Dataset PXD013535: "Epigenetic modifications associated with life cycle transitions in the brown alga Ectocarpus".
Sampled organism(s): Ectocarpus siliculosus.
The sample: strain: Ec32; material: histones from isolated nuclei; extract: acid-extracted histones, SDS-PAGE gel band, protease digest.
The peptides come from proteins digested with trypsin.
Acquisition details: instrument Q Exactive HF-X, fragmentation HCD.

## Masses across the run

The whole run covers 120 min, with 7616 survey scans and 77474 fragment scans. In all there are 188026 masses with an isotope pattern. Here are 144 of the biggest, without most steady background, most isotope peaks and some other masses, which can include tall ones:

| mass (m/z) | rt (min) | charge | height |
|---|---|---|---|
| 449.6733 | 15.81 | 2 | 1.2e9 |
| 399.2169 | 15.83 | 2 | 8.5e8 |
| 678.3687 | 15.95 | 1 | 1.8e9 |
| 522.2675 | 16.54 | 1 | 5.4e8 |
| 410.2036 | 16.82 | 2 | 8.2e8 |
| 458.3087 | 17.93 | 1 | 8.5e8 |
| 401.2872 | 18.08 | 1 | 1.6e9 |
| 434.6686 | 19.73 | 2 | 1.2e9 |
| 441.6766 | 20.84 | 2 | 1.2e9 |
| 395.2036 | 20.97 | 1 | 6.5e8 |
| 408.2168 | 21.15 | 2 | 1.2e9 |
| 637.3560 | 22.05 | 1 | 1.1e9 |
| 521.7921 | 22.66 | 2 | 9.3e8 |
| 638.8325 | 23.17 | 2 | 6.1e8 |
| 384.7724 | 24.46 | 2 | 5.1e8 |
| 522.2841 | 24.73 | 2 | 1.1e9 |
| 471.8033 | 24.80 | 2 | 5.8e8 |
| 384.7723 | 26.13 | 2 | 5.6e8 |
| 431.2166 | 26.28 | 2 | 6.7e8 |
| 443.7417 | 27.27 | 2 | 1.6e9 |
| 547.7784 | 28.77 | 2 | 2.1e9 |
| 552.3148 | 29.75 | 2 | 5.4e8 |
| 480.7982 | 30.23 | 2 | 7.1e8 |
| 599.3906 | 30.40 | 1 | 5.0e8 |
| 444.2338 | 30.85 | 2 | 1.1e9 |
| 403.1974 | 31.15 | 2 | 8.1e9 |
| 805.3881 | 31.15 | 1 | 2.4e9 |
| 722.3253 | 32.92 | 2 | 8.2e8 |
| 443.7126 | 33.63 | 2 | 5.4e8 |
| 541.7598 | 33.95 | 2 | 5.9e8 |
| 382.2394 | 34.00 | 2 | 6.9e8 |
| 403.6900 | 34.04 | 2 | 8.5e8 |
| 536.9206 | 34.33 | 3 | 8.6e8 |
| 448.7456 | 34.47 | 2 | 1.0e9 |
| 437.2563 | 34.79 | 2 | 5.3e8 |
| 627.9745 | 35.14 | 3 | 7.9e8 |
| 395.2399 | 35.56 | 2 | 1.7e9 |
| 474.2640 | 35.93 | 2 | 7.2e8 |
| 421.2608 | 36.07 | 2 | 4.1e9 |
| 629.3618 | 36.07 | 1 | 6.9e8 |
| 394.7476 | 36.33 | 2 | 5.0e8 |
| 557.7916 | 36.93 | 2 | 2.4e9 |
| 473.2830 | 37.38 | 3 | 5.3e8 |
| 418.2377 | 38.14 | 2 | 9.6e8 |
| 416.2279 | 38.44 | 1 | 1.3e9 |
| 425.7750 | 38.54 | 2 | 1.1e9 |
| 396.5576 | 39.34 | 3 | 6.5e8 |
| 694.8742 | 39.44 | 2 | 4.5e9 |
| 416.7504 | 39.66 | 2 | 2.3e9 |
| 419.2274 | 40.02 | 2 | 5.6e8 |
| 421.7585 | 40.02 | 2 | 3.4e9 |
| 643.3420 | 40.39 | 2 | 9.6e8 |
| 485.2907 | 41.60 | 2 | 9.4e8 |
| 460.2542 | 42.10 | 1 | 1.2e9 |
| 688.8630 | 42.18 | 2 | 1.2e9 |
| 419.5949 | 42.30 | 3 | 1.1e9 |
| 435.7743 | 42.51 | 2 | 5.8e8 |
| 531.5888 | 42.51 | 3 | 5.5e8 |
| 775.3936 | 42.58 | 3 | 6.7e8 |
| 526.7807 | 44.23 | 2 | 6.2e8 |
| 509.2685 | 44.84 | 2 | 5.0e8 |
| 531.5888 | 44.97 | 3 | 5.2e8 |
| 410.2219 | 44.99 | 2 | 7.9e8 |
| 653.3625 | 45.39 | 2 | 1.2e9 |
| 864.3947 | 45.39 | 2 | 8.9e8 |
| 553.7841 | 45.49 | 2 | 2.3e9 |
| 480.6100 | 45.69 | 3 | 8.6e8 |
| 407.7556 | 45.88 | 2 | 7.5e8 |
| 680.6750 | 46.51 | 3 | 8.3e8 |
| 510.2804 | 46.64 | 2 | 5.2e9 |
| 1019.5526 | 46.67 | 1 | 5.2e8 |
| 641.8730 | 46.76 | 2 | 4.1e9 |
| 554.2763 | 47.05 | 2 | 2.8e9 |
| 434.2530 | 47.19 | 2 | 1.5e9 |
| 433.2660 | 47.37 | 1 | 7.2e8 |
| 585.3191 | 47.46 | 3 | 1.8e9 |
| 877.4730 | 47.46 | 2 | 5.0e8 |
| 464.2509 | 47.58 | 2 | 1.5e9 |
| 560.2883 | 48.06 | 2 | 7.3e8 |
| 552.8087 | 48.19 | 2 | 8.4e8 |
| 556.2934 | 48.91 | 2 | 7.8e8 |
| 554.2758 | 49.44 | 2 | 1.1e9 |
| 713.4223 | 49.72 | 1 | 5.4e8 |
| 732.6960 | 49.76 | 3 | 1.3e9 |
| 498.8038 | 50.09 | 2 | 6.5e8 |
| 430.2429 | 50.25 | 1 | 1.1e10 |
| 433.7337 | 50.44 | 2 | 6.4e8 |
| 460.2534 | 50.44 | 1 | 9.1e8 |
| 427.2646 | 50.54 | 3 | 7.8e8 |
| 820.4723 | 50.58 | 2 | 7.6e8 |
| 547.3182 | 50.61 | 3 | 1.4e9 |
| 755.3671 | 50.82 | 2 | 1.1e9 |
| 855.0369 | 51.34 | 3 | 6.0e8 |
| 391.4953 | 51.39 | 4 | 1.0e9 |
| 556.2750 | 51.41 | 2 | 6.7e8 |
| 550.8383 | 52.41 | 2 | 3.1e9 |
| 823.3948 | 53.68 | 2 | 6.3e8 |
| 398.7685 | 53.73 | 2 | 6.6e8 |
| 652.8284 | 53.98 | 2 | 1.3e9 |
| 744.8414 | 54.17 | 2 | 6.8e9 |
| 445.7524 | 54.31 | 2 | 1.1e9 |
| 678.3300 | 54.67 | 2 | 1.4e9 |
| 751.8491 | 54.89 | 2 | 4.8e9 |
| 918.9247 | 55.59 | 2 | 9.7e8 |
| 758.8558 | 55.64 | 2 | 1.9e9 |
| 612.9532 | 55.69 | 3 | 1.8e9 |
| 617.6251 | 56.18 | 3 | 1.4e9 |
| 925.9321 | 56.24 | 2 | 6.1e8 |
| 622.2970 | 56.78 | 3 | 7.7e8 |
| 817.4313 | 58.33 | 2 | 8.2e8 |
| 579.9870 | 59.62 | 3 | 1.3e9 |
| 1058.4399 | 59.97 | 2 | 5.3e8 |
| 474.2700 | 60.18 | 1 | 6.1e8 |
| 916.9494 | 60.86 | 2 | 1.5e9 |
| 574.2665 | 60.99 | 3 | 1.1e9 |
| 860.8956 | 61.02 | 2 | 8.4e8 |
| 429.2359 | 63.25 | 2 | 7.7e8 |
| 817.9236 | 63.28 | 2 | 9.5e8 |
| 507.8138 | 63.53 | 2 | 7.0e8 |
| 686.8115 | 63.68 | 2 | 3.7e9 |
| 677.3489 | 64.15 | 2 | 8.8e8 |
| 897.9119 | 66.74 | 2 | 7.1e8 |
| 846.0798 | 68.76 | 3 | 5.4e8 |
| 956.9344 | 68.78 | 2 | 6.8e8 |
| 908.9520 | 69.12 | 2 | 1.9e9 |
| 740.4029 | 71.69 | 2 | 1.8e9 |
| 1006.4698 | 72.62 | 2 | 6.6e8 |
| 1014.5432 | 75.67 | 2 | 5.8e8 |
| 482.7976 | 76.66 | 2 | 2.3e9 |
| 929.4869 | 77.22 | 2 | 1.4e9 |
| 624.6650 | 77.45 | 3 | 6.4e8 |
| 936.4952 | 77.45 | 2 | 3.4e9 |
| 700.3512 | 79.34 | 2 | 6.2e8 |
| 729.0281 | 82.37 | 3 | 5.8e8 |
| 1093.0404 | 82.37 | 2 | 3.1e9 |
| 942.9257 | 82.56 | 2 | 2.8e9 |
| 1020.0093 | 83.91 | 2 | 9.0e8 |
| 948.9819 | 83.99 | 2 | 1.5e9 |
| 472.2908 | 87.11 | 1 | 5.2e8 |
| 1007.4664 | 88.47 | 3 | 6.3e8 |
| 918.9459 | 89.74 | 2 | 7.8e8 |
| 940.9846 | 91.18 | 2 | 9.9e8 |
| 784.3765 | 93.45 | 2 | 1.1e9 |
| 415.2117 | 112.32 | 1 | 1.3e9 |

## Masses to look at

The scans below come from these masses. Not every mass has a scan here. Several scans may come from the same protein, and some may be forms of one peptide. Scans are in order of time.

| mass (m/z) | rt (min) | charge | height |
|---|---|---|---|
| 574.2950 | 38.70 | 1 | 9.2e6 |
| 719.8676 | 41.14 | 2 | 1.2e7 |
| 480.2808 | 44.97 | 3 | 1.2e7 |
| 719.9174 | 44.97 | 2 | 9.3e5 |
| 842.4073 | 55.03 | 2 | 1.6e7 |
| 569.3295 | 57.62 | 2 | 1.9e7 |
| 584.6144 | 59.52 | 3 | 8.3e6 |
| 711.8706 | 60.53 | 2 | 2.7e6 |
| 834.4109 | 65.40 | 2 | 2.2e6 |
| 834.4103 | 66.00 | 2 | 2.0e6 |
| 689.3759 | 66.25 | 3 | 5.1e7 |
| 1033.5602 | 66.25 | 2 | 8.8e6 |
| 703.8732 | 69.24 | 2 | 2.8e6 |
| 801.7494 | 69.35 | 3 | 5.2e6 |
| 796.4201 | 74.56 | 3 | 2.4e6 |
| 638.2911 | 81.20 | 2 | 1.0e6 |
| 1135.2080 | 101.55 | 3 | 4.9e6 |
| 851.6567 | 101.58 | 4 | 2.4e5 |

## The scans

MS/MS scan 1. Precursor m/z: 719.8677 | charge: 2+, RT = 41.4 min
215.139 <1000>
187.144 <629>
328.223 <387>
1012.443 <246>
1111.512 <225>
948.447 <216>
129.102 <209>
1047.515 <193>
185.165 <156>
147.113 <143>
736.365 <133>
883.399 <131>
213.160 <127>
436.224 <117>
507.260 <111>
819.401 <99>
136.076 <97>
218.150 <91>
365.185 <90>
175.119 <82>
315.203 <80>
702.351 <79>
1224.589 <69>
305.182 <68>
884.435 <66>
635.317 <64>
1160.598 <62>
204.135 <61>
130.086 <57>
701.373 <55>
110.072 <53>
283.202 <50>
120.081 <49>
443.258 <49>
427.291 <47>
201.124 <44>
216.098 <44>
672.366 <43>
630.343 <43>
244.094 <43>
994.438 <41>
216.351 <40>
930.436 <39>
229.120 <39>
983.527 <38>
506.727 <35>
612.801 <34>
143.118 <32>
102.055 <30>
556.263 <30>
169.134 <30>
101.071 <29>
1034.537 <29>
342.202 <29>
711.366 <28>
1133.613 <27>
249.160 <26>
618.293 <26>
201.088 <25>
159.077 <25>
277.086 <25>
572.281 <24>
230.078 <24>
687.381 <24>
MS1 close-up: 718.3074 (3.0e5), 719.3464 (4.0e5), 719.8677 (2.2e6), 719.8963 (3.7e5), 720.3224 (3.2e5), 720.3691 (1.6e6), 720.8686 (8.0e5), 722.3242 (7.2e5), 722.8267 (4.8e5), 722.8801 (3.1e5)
Matched peaks: 147.113 (y1); 218.150 (y2); 365.185 (y3); 436.224 (y4); 507.260 (y5); 635.317 (y6); 736.365 (y7); 883.399 (y8); 1012.443 (y9); 506.727 (y9²⁺); 1111.512 (y10); 556.263 (y10²⁺); 1224.589 (y11); 612.801 (y11²⁺); 215.139 (b2); 328.223 (b3); 427.291 (b4); 129.102 (y1-H2O); 130.086 (y1-NH3); 201.124 (y2-NH3); 443.258 (y5-CH4SO); 618.293 (y6-NH3); 672.366 (y7-CH4SO); 819.401 (y8-CH4SO); 948.447 (y9-CH4SO); 994.438 (y9-H2O); 1047.515 (y10-CH4SO); 1160.598 (y11-CH4SO); 187.144 (a2); 185.165 (int(IV-CO)); 213.160 (int(IV)); 229.120 (int(VE)); 277.086 (int(EM[+15.9949])); 342.202 (int(IVE)); 101.071 (immonium Q); 102.055 (immonium E)
Peptide call: TLIVEM[+15.9949]TQAAM[+15.9949]AK
Confidence: confident

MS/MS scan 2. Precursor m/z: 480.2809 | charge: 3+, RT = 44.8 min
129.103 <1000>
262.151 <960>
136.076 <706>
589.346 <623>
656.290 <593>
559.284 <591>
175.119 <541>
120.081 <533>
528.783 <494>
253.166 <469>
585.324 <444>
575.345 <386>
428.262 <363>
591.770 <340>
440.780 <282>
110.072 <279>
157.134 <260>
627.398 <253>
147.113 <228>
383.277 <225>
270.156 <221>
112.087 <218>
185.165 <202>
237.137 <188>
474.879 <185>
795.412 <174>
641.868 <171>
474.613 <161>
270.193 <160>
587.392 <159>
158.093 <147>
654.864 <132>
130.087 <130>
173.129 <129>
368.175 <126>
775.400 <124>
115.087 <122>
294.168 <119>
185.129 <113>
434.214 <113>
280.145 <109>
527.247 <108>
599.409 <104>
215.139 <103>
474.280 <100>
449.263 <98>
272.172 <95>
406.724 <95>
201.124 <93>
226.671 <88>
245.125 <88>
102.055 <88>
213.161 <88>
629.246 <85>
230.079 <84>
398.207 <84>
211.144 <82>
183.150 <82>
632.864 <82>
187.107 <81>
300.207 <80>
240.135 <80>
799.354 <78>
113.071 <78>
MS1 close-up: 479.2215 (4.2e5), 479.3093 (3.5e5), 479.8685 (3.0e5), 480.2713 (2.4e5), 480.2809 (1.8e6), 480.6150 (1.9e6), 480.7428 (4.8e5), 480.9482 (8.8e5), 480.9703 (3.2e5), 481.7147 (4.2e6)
Matched peaks: 175.119 (y1); 262.151 (y2); 559.284 (y5); 280.145 (y5²⁺); 406.724 (y7²⁺); 528.783 (y9²⁺); 585.324 (y10²⁺); 270.193 (b2); 383.277 (b3); 627.398 (b5); 440.780 (b7²⁺); 589.346 (b10²⁺); 632.864 (b11²⁺); 158.093 (y1-NH3); 245.125 (y2-NH3); 795.412 (y7-NH3); 398.207 (y7-NH3²⁺); 654.864 (y11-NH3²⁺); 253.166 (b2-NH3); 474.280 (p-H2O³⁺); 183.150 (int(LP-CO)); 211.144 (int(LP)); 102.055 (immonium E); 112.087 (immonium R-NH3); 120.081 (immonium F); 474.613 (p-H2O³⁺+i)
Peptide call: LRLPFPRPAESR
Confidence: confident

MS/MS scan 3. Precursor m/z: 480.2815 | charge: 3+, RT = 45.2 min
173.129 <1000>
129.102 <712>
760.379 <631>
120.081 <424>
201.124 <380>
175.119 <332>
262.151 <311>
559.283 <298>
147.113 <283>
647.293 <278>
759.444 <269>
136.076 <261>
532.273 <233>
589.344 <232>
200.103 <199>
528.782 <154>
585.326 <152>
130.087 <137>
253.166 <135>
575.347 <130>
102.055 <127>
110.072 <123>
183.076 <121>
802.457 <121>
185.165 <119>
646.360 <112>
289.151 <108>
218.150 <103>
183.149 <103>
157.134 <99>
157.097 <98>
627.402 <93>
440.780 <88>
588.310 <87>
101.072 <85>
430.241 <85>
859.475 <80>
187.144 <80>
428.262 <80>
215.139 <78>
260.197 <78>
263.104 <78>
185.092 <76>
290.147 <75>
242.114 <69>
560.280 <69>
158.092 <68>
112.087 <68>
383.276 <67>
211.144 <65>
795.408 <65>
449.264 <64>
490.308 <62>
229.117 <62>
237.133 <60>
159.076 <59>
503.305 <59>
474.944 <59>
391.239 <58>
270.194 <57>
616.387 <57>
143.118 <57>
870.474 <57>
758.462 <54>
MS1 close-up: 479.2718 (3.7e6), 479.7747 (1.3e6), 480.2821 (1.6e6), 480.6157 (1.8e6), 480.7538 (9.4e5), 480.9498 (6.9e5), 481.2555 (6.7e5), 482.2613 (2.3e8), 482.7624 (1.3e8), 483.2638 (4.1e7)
Same precursor as scan 2 and at about the same time. Shared peaks include that scan's b5, b7²⁺, b10²⁺, y1, y2, y5, y9²⁺ and y10²⁺.
Matched peaks: 175.119 (y1); 262.151 (y2); 559.283 (y5); 528.782 (y9²⁺); 585.326 (y10²⁺); 270.194 (b2); 383.276 (b3); 627.402 (b5); 440.780 (b7²⁺); 589.344 (b10²⁺); 158.092 (y1-NH3); 795.408 (y7-NH3); 253.166 (b2-NH3); 102.055 (immonium E); 112.087 (immonium R-NH3); 120.081 (immonium F)
Peptide call: LRLPFPRPAESR
Confidence: confident

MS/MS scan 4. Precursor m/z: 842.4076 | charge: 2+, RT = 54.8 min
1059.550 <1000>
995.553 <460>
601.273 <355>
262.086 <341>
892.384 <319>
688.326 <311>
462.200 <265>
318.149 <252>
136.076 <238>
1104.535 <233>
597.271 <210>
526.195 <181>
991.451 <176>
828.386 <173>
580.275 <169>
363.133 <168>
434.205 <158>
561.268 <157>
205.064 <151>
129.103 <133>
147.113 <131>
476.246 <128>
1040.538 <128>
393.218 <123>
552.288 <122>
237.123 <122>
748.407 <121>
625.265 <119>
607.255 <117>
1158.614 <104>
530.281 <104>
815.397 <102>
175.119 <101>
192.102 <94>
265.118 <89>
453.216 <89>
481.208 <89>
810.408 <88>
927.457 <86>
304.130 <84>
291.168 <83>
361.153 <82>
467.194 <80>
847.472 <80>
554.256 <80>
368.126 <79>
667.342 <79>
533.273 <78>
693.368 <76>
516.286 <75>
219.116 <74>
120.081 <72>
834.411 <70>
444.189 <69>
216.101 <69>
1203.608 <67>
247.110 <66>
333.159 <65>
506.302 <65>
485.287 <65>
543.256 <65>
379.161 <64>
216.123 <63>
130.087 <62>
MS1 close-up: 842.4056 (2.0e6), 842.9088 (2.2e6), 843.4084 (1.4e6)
Matched peaks: 147.113 (y1); 291.168 (y3); 476.246 (y5); 688.326 (y7); 892.384 (y9); 991.451 (y10); 1104.535 (y11); 1203.608 (y12); 318.149 (b3); 481.208 (b4); 580.275 (b5); 693.368 (b6); 129.103 (y1-H2O); 130.087 (y1-NH3); 828.386 (y9-CH4SO); 927.457 (y10-CH4SO); 1040.538 (y11-CH4SO); 453.216 (a4); 552.288 (a5); 810.408 (p-CH4SO²⁺); 304.130 (int(VGM[+15.9949])); 368.126 (int(GM[+15.9949]Y)); 467.194 (int(GM[+15.9949]YV)); 136.076 (immonium Y)
Peptide call: LGM[+15.9949]YVLVGM[+15.9949]PDGQSGK
Confidence: confident

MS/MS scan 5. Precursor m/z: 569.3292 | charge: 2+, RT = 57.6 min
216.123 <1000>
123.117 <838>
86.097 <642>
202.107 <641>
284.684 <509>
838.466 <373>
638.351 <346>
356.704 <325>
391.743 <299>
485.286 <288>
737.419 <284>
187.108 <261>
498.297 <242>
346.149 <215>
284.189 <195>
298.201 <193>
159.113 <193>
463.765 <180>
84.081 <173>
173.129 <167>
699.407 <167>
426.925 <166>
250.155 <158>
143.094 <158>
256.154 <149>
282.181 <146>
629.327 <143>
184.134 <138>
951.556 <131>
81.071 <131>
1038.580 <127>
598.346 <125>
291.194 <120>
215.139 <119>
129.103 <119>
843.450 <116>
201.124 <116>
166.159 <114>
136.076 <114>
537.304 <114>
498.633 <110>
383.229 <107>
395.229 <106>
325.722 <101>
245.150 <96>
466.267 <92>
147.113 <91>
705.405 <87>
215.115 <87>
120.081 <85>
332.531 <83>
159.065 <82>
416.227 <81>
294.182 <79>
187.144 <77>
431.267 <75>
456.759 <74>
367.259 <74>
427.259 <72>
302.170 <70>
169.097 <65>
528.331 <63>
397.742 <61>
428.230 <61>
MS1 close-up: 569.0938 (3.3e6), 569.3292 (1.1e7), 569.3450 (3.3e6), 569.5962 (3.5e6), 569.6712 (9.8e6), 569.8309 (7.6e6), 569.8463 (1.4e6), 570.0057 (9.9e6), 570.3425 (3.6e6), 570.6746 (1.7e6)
Matched peaks: 147.113 (y1); 294.182 (y2); 395.229 (y3); 466.267 (y4); 537.304 (y5); 638.351 (y6); 737.419 (y7); 838.466 (y8); 951.556 (y9); 1038.580 (y10); 187.108 (b2); 129.103 (y1-H2O); 169.097 (b2-H2O); 282.181 (b3-H2O); 383.229 (b4-H2O); 159.113 (a2); 302.170 (int(SLT)); 84.081 (immonium K-NH3); 86.097 (immonium L/I); 120.081 (immonium F)
Peptide call: VSLTVTAATFK
Confidence: confident

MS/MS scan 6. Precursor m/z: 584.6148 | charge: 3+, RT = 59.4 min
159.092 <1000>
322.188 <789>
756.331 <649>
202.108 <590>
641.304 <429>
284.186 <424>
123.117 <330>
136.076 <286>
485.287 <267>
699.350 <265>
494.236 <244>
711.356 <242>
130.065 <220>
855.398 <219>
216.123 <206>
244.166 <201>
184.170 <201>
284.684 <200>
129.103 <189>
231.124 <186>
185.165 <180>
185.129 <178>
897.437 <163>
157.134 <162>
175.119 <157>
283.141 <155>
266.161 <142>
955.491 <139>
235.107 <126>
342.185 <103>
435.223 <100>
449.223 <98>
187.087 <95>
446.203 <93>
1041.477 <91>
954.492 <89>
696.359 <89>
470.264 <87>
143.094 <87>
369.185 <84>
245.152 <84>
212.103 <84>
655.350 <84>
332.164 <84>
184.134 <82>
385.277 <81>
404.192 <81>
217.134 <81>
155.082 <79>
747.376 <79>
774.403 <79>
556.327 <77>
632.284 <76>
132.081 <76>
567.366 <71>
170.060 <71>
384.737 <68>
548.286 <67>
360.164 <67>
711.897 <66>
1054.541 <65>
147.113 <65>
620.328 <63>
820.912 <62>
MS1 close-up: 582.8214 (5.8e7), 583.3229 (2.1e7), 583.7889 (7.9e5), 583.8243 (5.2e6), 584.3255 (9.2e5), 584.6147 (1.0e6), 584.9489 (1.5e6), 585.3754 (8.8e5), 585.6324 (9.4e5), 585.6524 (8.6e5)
Matched peaks: 175.119 (y1); 322.188 (y2); 494.236 (y4); 641.304 (y5); 756.331 (y6); 855.398 (y7); 1041.477 (y8); 266.161 (b2); 711.356 (b6); 897.437 (b7); 449.223 (b7²⁺); 212.103 (int(PN)); 235.107 (int(AY)); 283.141 (int(PNA)); 446.203 (int(PNAY)); 632.284 (int(PNAYW)); 136.076 (immonium Y); 159.092 (immonium W)
Peptide call: KHPNAYWVDFGDFR
Confidence: confident

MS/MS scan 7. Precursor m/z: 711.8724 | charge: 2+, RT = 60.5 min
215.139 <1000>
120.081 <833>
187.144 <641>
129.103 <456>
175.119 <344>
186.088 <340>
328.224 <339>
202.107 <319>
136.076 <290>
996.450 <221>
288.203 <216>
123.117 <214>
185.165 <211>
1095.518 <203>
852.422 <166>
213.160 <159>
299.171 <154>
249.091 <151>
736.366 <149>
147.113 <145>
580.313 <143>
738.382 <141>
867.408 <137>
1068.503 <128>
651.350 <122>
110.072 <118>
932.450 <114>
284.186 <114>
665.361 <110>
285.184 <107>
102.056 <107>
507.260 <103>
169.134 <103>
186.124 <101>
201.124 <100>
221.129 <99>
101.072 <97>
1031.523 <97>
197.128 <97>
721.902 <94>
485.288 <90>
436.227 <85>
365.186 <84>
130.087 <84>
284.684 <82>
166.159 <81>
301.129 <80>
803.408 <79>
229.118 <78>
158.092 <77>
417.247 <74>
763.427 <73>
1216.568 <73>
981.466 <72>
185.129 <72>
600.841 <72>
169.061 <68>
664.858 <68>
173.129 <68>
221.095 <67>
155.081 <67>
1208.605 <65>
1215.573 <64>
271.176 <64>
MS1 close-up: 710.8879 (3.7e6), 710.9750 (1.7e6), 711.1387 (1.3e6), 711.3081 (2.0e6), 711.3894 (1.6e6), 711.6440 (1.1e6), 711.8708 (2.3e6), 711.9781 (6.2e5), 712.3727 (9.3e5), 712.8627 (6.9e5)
Against scan 1, the neutral mass is about 15.99 Da lighter. The peaks in common include scan 1's b2, b3, y1, y3, y4, y5 and y7. Moved by the same mass: that scan's y8 to 867.408, y9 to 996.450, y10 to 1095.518, y11 to 1208.605.
Matched peaks: 147.113 (y1); 365.186 (y3); 436.227 (y4); 507.260 (y5); 736.366 (y7); 867.408 (y8); 996.450 (y9); 1095.518 (y10); 1208.605 (y11); 215.139 (b2); 328.224 (b3); 129.103 (y1-H2O); 130.087 (y1-NH3); 201.124 (y2-NH3); 803.408 (y8-CH4SO); 932.450 (y9-CH4SO); 1031.523 (y10-CH4SO); 197.128 (b2-H2O); 187.144 (a2); 101.072 (immonium Q); 102.056 (immonium E)
Peptide call: TLIVEMTQAAM[+15.9949]AK
Confidence: confident
Likely co-fragmented peptide: M[+15.9949]TFNSM[+15.9949]ATFSENSAYELR, 3+, precursor 710.97. Ions: 175.119 (y1); 249.091 (b2); 288.203 (y2); 417.247 (y3); 580.313 (y4); 651.350 (y5); 738.382 (y6); 852.422 (y7); 981.466 (y8); 1068.503 (y9); 1215.573 (y10)

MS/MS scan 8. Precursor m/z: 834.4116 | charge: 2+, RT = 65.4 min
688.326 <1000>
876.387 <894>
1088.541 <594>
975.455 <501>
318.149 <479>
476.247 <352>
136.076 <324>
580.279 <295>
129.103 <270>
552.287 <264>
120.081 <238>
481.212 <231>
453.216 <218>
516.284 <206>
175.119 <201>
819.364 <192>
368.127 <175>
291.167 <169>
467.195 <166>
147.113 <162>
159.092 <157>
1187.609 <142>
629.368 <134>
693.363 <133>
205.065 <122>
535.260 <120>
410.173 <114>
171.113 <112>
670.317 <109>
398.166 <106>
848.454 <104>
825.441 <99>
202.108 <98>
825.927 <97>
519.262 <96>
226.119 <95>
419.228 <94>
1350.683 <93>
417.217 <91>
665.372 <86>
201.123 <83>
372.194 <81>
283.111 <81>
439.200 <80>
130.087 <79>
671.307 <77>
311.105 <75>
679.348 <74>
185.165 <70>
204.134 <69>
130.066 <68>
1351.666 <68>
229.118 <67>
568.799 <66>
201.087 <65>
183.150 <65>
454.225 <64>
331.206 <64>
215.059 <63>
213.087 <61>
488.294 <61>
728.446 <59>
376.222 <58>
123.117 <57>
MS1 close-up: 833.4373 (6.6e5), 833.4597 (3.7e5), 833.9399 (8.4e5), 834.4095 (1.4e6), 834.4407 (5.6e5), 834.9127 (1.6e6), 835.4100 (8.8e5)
Against scan 4, the neutral mass is about 15.99 Da lighter. Recurring here: scan 4's b3, b4, b5, b6, y1, y3, y5 and y7. Shifted by that mass: scan 4's y9 to 876.387, y10 to 975.455, y11 to 1088.541, y12 to 1187.609.
Matched peaks: 147.113 (y1); 204.134 (y2); 291.167 (y3); 419.228 (y4); 476.247 (y5); 688.326 (y7); 819.364 (y8); 876.387 (y9); 975.455 (y10); 1088.541 (y11); 1187.609 (y12); 1350.683 (y13); 171.113 (b2); 318.149 (b3); 481.212 (b4); 580.279 (b5); 693.363 (b6); 129.103 (y1-H2O); 130.087 (y1-NH3); 670.317 (y7-H2O); 671.307 (y7-NH3); 516.284 (b5-CH4SO); 629.368 (b6-CH4SO); 453.216 (a4); 552.287 (a5); 665.372 (a6); 205.065 (int(GM[+15.9949])); 213.087 (int(PD)); 283.111 (int(M[+15.9949]Y-CO)); 311.105 (int(M[+15.9949]Y)); 368.127 (int(GM[+15.9949]Y)); 376.222 (int(YVL)); 398.166 (int(PDGQ)); 410.173 (int(M[+15.9949]YV)); 467.195 (int(GM[+15.9949]YV)); 136.076 (immonium Y)
Peptide call: LGM[+15.9949]YVLVGMPDGQSGK
Confidence: confident

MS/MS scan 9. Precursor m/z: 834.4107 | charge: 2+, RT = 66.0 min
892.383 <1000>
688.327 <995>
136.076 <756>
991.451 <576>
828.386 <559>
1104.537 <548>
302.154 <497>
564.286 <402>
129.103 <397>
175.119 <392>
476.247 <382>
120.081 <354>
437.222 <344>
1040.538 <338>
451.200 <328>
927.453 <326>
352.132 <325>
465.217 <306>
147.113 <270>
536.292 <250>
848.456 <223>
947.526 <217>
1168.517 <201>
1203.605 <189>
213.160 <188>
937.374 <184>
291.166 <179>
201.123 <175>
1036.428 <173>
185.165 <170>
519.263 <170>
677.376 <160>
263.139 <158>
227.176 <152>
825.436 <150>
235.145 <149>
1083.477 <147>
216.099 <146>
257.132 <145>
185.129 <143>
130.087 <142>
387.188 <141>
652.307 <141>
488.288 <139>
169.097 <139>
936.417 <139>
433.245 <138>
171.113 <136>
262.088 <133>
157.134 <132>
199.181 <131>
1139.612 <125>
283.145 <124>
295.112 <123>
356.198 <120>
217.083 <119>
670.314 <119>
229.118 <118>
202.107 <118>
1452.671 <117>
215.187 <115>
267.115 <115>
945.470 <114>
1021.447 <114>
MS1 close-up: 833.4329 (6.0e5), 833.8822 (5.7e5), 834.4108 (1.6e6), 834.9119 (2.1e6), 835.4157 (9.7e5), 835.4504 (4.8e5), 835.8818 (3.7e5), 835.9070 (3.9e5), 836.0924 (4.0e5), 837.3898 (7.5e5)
The same precursor as scan 8. A modification may sit on another residue here, which would move the fragments between the two sites. Shared peaks include that scan's b2, y1, y3, y5 and y7.
Matched peaks: 147.113 (y1); 291.166 (y3); 476.247 (y5); 688.327 (y7); 892.383 (y9); 991.451 (y10); 1104.537 (y11); 1203.605 (y12); 171.113 (b2); 302.154 (b3); 465.217 (b4); 564.286 (b5); 677.376 (b6); 129.103 (y1-H2O); 130.087 (y1-NH3); 670.314 (y7-H2O); 828.386 (y9-CH4SO); 927.453 (y10-CH4SO); 1040.538 (y11-CH4SO); 1139.612 (y12-CH4SO); 437.222 (a4); 536.292 (a5); 185.165 (int(VL-CO)); 213.160 (int(VL)); 216.099 (int(QS)); 235.145 (int(YV-CO)); 263.139 (int(YV)); 267.115 (int(MY-CO)); 295.112 (int(MY)); 352.132 (int(GMY)); 451.200 (int(GMYV)); 136.076 (immonium Y)
Peptide call: LGMYVLVGM[+15.9949]PDGQSGK
Confidence: confident

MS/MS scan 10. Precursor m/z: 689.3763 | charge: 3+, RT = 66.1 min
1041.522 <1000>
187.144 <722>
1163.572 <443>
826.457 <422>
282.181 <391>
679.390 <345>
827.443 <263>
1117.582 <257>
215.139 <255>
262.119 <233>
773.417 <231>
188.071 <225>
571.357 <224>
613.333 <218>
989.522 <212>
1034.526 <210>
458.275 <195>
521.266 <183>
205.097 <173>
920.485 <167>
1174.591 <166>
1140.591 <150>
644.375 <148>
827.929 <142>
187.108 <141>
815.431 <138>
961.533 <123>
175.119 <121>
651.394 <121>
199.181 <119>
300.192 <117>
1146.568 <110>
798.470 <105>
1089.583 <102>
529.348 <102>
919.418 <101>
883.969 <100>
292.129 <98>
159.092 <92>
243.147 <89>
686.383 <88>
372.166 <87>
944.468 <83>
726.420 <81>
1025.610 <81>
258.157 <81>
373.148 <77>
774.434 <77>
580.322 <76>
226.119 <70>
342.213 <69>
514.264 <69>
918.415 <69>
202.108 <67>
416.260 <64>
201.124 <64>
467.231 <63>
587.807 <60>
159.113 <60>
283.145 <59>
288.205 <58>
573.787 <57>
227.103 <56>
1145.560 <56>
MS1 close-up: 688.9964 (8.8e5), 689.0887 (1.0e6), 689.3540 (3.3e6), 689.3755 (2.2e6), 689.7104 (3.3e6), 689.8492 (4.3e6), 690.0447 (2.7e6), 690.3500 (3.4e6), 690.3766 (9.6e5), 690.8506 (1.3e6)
Matched peaks: 175.119 (y1); 458.275 (y4); 571.357 (y5); 686.383 (y6); 815.431 (y7); 944.468 (y8); 1041.522 (y9); 521.266 (y9²⁺); 1140.591 (y10); 883.969 (y16²⁺); 187.108 (b2); 300.192 (b3); 1025.610 (b10); 282.181 (b3-H2O); 159.113 (a2); 342.213 (int(VNK))
Peptide call: VSLIGDVNKVPEEDLPSVR
Confidence: confident
Likely co-fragmented peptide: TIENFEDLQLR, 2+, precursor 689.35. Ions: 215.139 (b2); 288.205 (y2); 416.260 (y3); 529.348 (y4); 644.375 (y5); 773.417 (y6); 920.485 (y7); 1034.526 (y8); 1163.572 (y9)

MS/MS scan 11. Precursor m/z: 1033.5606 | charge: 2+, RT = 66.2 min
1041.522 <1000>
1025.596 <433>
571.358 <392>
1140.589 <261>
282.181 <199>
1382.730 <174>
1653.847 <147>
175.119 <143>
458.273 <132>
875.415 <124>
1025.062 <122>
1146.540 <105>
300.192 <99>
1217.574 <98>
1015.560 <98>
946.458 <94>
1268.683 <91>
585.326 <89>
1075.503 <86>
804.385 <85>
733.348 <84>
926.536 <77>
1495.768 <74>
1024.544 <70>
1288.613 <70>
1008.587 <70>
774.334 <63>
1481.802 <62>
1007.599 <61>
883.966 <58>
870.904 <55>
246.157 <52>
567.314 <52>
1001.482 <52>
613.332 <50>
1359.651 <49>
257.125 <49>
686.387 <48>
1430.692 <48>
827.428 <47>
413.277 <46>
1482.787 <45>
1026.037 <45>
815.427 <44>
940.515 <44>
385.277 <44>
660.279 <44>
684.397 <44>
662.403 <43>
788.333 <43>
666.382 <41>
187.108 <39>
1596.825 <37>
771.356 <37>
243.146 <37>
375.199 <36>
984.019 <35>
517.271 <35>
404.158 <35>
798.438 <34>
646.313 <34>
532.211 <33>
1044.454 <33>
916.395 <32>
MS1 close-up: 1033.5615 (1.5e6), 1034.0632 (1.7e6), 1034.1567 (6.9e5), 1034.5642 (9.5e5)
Same neutral mass as scan 10, in a different charge state and at about the same time. Shared peaks include that scan's y1, y4, y5, y6, y7, y9, y10 and y16²⁺.
Matched peaks: 175.119 (y1); 458.273 (y4); 571.358 (y5); 686.387 (y6); 815.427 (y7); 1041.522 (y9); 1140.589 (y10); 1268.683 (y11); 1382.730 (y12); 1481.802 (y13); 1596.825 (y14); 1653.847 (y15); 827.428 (y15²⁺); 883.966 (y16²⁺); 940.515 (y17²⁺); 984.019 (y18²⁺); 187.108 (b2); 300.192 (b3); 413.277 (b4); 585.326 (b6); 684.397 (b7); 798.438 (b8); 926.536 (b9); 1025.596 (b10); 1495.768 (b14); 282.181 (b3-H2O); 567.314 (b6-H2O); 666.382 (b7-H2O); 1007.599 (b10-H2O); 243.146 (int(NK))
Peptide call: VSLIGDVNKVPEEDLPSVR
Confidence: confident

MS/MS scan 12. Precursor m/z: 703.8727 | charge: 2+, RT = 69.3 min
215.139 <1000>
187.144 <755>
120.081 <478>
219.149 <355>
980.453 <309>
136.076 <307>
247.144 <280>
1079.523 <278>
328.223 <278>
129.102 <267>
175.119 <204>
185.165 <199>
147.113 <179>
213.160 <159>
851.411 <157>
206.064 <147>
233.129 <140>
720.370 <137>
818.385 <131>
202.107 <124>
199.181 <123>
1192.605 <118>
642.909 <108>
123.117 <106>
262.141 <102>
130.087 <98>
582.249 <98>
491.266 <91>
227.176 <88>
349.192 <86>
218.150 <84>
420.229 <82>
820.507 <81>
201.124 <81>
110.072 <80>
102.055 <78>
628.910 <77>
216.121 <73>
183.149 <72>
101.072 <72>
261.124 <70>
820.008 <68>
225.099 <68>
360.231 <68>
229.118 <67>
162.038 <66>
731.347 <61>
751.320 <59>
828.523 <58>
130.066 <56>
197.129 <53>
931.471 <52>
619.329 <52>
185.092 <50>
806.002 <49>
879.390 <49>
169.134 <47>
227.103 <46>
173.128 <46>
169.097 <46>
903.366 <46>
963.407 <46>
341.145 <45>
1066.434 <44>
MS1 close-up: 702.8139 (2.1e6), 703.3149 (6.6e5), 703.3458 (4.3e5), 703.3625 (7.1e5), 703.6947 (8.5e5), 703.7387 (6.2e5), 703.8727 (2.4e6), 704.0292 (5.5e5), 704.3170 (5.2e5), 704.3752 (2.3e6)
Relative to scan 7, this peptide measures about 16.00 Da lighter. The peaks in common include that scan's b2, b3 and y1. Shifted by that mass: that scan's y3 to 349.192, y4 to 420.229, y5 to 491.266, y7 to 720.370, y8 to 851.411.
Matched peaks: 147.113 (y1); 218.150 (y2); 349.192 (y3); 420.229 (y4); 491.266 (y5); 619.329 (y6); 720.370 (y7); 851.411 (y8); 980.453 (y9); 1079.523 (y10); 1192.605 (y11); 215.139 (b2); 328.223 (b3); 129.102 (y1-H2O); 130.087 (y1-NH3); 201.124 (y2-NH3); 197.129 (b2-H2O); 187.144 (a2); 185.165 (int(IV-CO)); 199.181 (int(LI-CO)); 213.160 (int(IV)); 227.176 (int(LI)); 229.118 (int(VE)); 101.072 (immonium Q); 102.055 (immonium E)
Peptide call: TLIVEMTQAAMAK
Confidence: confident

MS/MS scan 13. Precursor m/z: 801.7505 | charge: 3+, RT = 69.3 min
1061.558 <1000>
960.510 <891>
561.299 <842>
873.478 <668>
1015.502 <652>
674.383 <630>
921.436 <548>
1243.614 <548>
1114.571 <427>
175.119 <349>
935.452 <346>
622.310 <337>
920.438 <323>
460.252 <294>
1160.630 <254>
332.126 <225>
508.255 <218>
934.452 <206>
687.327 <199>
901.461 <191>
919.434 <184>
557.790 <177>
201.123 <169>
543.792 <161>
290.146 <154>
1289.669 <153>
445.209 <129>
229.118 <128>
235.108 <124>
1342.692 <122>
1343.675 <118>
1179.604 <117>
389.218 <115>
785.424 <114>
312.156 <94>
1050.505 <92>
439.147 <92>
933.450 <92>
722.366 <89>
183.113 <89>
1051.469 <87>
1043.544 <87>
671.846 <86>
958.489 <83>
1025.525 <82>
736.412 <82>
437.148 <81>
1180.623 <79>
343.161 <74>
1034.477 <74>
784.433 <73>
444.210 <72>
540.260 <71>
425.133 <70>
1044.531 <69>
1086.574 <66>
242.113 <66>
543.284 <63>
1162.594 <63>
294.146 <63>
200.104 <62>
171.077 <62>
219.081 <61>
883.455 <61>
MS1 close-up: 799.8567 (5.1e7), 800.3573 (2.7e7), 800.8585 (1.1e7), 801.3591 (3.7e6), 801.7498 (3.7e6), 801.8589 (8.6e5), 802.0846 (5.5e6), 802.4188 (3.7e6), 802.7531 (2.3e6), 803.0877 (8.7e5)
Matched peaks: 175.119 (y1); 290.146 (y2); 389.218 (y3); 460.252 (y4); 561.299 (y5); 674.383 (y6); 873.478 (y8); 960.510 (y9); 1061.558 (y10); 1160.630 (y11); 1289.669 (y12); 219.081 (b2); 540.260 (b5); 687.327 (b6); 901.461 (b8); 958.489 (b9); 1015.502 (b10); 508.255 (b10²⁺); 1114.571 (b11); 557.790 (b11²⁺); 1243.614 (b12); 622.310 (b12²⁺); 1342.692 (b13); 671.846 (b13²⁺); 722.366 (b14²⁺); 543.284 (y5-H2O); 784.433 (y7-H2O); 1043.544 (y10-H2O); 1044.531 (y10-NH3); 736.412 (b7-CH4SO); 883.455 (b8-H2O); 1086.574 (a11); 183.113 (int(VT-H2O)); 200.104 (int(AQ)); 201.123 (int(VT)); 229.118 (int(VE)); 343.161 (int(GGVE))
Peptide call: AM[+15.9949]IAHFITGGVEVTSAQITAVDR
Confidence: confident

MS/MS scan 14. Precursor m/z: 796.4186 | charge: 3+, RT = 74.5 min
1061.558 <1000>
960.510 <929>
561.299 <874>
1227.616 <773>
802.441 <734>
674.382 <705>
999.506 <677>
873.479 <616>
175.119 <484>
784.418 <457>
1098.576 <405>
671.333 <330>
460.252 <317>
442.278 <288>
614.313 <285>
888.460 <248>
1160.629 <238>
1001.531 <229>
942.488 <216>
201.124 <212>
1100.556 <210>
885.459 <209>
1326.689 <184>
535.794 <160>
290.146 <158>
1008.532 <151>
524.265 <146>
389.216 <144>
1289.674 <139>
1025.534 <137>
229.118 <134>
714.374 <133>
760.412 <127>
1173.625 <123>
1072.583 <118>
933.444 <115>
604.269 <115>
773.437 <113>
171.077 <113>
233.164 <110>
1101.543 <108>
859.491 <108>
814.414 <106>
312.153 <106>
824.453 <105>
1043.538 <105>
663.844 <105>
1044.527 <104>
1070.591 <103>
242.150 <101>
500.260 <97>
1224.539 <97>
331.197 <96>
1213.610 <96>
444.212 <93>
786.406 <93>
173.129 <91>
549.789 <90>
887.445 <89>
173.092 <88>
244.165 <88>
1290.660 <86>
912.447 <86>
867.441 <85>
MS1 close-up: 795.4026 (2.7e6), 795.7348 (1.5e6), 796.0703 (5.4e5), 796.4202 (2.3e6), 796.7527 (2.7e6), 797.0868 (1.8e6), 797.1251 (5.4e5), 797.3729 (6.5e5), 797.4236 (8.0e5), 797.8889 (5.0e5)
Against scan 13, the neutral mass is about 16.00 Da lighter. The peaks in common include that scan's y4, y5, y6, y8, y9, y10, y11 and y12. Moved by the same mass: scan 13's b5 to 524.265, b6 to 671.333, b8 to 885.459, b9 to 942.488, b10 to 999.506.
Matched peaks: 175.119 (y1); 290.146 (y2); 389.216 (y3); 460.252 (y4); 561.299 (y5); 674.382 (y6); 802.441 (y7); 873.479 (y8); 960.510 (y9); 1061.558 (y10); 1160.629 (y11); 1289.674 (y12); 524.265 (b5); 671.333 (b6); 784.418 (b7); 885.459 (b8); 942.488 (b9); 999.506 (b10); 500.260 (b10²⁺); 1098.576 (b11); 549.789 (b11²⁺); 1227.616 (b12); 614.313 (b12²⁺); 1326.689 (b13); 663.844 (b13²⁺); 714.374 (b14²⁺); 1043.538 (y10-H2O); 1044.527 (y10-NH3); 173.092 (int(TA)); 173.129 (int(VT-CO)); 201.124 (int(VT)); 229.118 (int(VE)); 242.150 (int(QI))
Peptide call: AMIAHFITGGVEVTSAQITAVDR
Confidence: confident

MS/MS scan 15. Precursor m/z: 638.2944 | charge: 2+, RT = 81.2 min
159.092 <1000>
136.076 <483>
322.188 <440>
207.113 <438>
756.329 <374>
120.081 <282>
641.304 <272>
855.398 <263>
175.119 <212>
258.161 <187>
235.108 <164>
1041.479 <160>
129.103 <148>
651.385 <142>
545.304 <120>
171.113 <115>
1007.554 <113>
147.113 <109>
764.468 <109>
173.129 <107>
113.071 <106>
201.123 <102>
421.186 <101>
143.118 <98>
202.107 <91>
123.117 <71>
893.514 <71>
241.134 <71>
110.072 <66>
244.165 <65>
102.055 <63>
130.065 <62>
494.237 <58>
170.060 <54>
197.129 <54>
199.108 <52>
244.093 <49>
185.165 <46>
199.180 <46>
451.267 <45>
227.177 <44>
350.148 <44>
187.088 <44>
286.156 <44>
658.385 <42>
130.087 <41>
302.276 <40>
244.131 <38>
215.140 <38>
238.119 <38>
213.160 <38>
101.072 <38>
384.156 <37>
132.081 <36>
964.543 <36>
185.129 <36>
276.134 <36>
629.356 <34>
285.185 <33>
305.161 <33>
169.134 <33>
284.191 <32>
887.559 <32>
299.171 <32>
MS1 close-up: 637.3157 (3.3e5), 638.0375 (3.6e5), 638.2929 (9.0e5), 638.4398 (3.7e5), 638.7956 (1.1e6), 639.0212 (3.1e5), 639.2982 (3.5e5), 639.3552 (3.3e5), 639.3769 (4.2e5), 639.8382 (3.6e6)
Compared with scan 6, the neutral mass is about 476.25 Da lighter. Shared peaks include that scan's y1, y2, y4, y5, y6, y7 and y8. Shifted by that mass: scan 6's b6 to 235.108 (b2 here), b7 to 421.186 (b3 here).
Matched peaks: 175.119 (y1); 322.188 (y2); 494.237 (y4); 641.304 (y5); 756.329 (y6); 855.398 (y7); 1041.479 (y8); 235.108 (b2); 421.186 (b3); 305.161 (y2-NH3); 207.113 (a2); 258.161 (int(WV-CO)); 286.156 (int(WV)); 350.148 (int(YW)); 120.081 (immonium F); 136.076 (immonium Y); 159.092 (immonium W)
Peptide call: AYWVDFGDFR
Confidence: confident

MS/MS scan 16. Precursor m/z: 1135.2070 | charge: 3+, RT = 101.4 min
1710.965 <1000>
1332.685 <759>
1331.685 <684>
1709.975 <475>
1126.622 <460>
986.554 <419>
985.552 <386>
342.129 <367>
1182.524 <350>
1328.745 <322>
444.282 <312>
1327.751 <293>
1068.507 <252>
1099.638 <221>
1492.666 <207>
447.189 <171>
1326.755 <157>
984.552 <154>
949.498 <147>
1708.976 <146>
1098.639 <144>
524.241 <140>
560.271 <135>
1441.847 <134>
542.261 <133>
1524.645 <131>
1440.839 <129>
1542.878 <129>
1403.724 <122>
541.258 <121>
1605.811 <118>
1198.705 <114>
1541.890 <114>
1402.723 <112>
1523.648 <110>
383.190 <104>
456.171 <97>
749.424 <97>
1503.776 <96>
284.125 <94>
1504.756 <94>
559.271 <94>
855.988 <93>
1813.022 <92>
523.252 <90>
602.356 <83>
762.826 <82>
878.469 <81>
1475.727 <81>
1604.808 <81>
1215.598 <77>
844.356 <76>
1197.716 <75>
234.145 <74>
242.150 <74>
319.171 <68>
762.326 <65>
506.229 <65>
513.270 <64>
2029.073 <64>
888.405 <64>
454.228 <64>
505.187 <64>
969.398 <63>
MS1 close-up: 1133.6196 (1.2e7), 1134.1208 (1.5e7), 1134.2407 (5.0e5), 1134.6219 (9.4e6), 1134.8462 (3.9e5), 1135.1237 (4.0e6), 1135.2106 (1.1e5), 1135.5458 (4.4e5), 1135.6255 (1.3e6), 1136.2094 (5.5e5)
Matched peaks: 234.145 (y2); 444.282 (y4); 602.356 (y6); 749.424 (y7); 878.469 (y8); 949.498 (y9); 1331.685 (y13); 1402.723 (y14); 1503.776 (y15); 1604.808 (y16); 1182.524 (b12); 1523.648 (b15); 1332.685 (y13+i); 1403.724 (y14+i); 1524.645 (b15+i); 1605.811 (y16+i)
Peptide call: FVGGFAM[+15.9949]AGDVNPEDYLTTAPDAVAEFSAPISK
Confidence: fairly confident

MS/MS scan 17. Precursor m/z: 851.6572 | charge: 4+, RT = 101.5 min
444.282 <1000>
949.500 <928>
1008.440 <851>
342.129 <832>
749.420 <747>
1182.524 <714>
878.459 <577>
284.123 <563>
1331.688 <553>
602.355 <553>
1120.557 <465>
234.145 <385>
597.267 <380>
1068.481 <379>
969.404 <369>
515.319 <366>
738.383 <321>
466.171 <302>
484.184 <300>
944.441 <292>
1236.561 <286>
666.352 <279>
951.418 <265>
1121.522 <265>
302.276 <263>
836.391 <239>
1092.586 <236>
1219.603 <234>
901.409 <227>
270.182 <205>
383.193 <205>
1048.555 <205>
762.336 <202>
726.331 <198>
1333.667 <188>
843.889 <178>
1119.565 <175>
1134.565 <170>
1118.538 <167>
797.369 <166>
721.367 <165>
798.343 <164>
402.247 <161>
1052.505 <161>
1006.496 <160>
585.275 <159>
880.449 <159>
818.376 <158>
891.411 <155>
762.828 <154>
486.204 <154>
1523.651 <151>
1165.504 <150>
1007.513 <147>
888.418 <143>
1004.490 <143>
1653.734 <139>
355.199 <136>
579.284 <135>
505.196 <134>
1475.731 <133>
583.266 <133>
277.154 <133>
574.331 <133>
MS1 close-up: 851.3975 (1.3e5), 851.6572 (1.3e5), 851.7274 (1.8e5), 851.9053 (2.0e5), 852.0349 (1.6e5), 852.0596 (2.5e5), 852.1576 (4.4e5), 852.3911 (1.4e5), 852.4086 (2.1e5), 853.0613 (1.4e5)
The same neutral mass as scan 16, in a different charge state and at about the same time. The peaks in common include that scan's b15, y2, y4, y6, y7, y8, y9 and y13.
Matched peaks: 234.145 (y2); 444.282 (y4); 515.319 (y5); 602.355 (y6); 749.420 (y7); 878.459 (y8); 949.500 (y9); 1048.555 (y10); 1331.688 (y13); 666.352 (y13²⁺); 579.284 (b6); 726.331 (b7); 797.369 (b8); 969.404 (b10); 1068.481 (b11); 1182.524 (b12); 1523.651 (b15); 951.418 (b10-H2O); 1004.490 (b11-CH4SO); 1165.504 (b12-NH3); 277.154 (int(YL)); 284.123 (int(APD)); 342.129 (int(PED)); 383.193 (int(PDAV)); 505.196 (int(PEDY))
Peptide call: FVGGFAM[+15.9949]AGDVNPEDYLTTAPDAVAEFSAPISK
Confidence: confident

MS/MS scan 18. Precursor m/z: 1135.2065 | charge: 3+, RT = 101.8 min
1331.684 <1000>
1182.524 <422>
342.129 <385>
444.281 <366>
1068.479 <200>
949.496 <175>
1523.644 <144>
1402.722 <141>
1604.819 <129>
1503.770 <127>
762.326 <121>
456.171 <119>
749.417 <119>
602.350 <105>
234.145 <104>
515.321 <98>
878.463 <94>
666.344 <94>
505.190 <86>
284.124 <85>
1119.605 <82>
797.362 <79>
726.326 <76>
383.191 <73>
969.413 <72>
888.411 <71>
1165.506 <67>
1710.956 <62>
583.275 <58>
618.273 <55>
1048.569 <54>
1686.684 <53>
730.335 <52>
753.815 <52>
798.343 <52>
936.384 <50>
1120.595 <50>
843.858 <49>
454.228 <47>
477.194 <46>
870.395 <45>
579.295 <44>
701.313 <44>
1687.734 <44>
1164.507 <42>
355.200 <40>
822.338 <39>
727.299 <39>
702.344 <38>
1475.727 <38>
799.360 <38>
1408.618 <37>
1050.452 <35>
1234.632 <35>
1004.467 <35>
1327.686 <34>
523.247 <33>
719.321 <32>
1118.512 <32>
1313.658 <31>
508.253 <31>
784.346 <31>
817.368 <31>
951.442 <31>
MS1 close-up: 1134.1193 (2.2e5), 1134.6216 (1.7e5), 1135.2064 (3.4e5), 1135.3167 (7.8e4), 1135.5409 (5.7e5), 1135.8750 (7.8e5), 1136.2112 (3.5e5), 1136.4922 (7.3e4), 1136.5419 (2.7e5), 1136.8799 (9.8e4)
Same precursor as scan 16 and at about the same time. The peaks in common include scan 16's y6, y7, y8, y9, y13, y14, y15 and y16.
Matched peaks: 234.145 (y2); 444.281 (y4); 515.321 (y5); 602.350 (y6); 749.417 (y7); 878.463 (y8); 949.496 (y9); 1048.569 (y10); 1119.605 (y11); 1234.632 (y12); 1331.684 (y13); 666.344 (y13²⁺); 1402.722 (y14); 1503.770 (y15); 1604.819 (y16); 508.253 (b5); 579.295 (b6); 726.326 (b7); 797.362 (b8); 969.413 (b10); 1068.479 (b11); 1182.524 (b12); 1408.618 (b14); 1523.644 (b15); 1164.507 (b12-H2O); 1165.506 (b12-NH3); 284.124 (int(APD)); 342.129 (int(PED)); 383.191 (int(PDAV)); 454.228 (int(PDAVA)); 456.171 (int(NPED)); 505.190 (int(PEDY)); 583.275 (int(PDAVAE)); 618.273 (int(PEDYL)); 719.321 (int(PEDYLT))
Peptide call: FVGGFAM[+15.9949]AGDVNPEDYLTTAPDAVAEFSAPISK
Confidence: confident

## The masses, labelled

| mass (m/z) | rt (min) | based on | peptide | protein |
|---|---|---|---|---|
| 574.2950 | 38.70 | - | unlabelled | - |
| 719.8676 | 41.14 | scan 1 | TLIVEM[+15.9949]TQAAM[+15.9949]AK | Uncharacterized protein (D7FZW7) |
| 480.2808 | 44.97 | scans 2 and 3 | LRLPFPRPAESR | Uncharacterized protein (D7FZW7) |
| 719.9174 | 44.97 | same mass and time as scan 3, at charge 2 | LRLPFPRPAESR | Uncharacterized protein (D7FZW7) |
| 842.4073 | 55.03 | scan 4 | LGM[+15.9949]YVLVGM[+15.9949]PDGQSGK | Uncharacterized protein (D7FZW7) |
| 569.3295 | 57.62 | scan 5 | VSLTVTAATFK | Uncharacterized protein (D7FZW7) |
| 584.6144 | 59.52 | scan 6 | KHPNAYWVDFGDFR | Uncharacterized protein (D7FZW7) |
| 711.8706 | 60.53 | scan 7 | TLIVEMTQAAM[+15.9949]AK | Uncharacterized protein (D7FZW7) |
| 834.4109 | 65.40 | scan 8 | LGM[+15.9949]YVLVGMPDGQSGK | Uncharacterized protein (D7FZW7) |
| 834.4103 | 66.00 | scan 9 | LGMYVLVGM[+15.9949]PDGQSGK | Uncharacterized protein (D7FZW7) |
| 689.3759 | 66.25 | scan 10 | VSLIGDVNKVPEEDLPSVR | Uncharacterized protein (D7FZW7) |
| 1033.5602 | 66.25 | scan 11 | VSLIGDVNKVPEEDLPSVR | Uncharacterized protein (D7FZW7) |
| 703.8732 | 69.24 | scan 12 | TLIVEMTQAAMAK | Uncharacterized protein (D7FZW7) |
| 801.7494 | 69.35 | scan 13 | AM[+15.9949]IAHFITGGVEVTSAQITAVDR | Uncharacterized protein (D7FZW7) |
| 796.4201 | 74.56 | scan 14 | AMIAHFITGGVEVTSAQITAVDR | Uncharacterized protein (D7FZW7) |
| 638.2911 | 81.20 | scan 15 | AYWVDFGDFR | Uncharacterized protein (D7FZW7) |
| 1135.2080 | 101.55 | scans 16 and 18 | FVGGFAM[+15.9949]AGDVNPEDYLTTAPDAVAEFSAPISK | Uncharacterized protein (D7FZW7) |
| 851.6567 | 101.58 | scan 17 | FVGGFAM[+15.9949]AGDVNPEDYLTTAPDAVAEFSAPISK | Uncharacterized protein (D7FZW7) |

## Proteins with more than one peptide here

- Scans 1, 2, 3, 4, 5, 6, 7, 8, 9, 10, 11, 12, 13, 14, 15, 16, 17 and 18: 9 peptides of Uncharacterized protein (Esi_0039_0042, D7FZW7). These scans cover residues 123-133, 140-158, 164-177, 189-221, 233-283 and 288-300 of its 300 residues.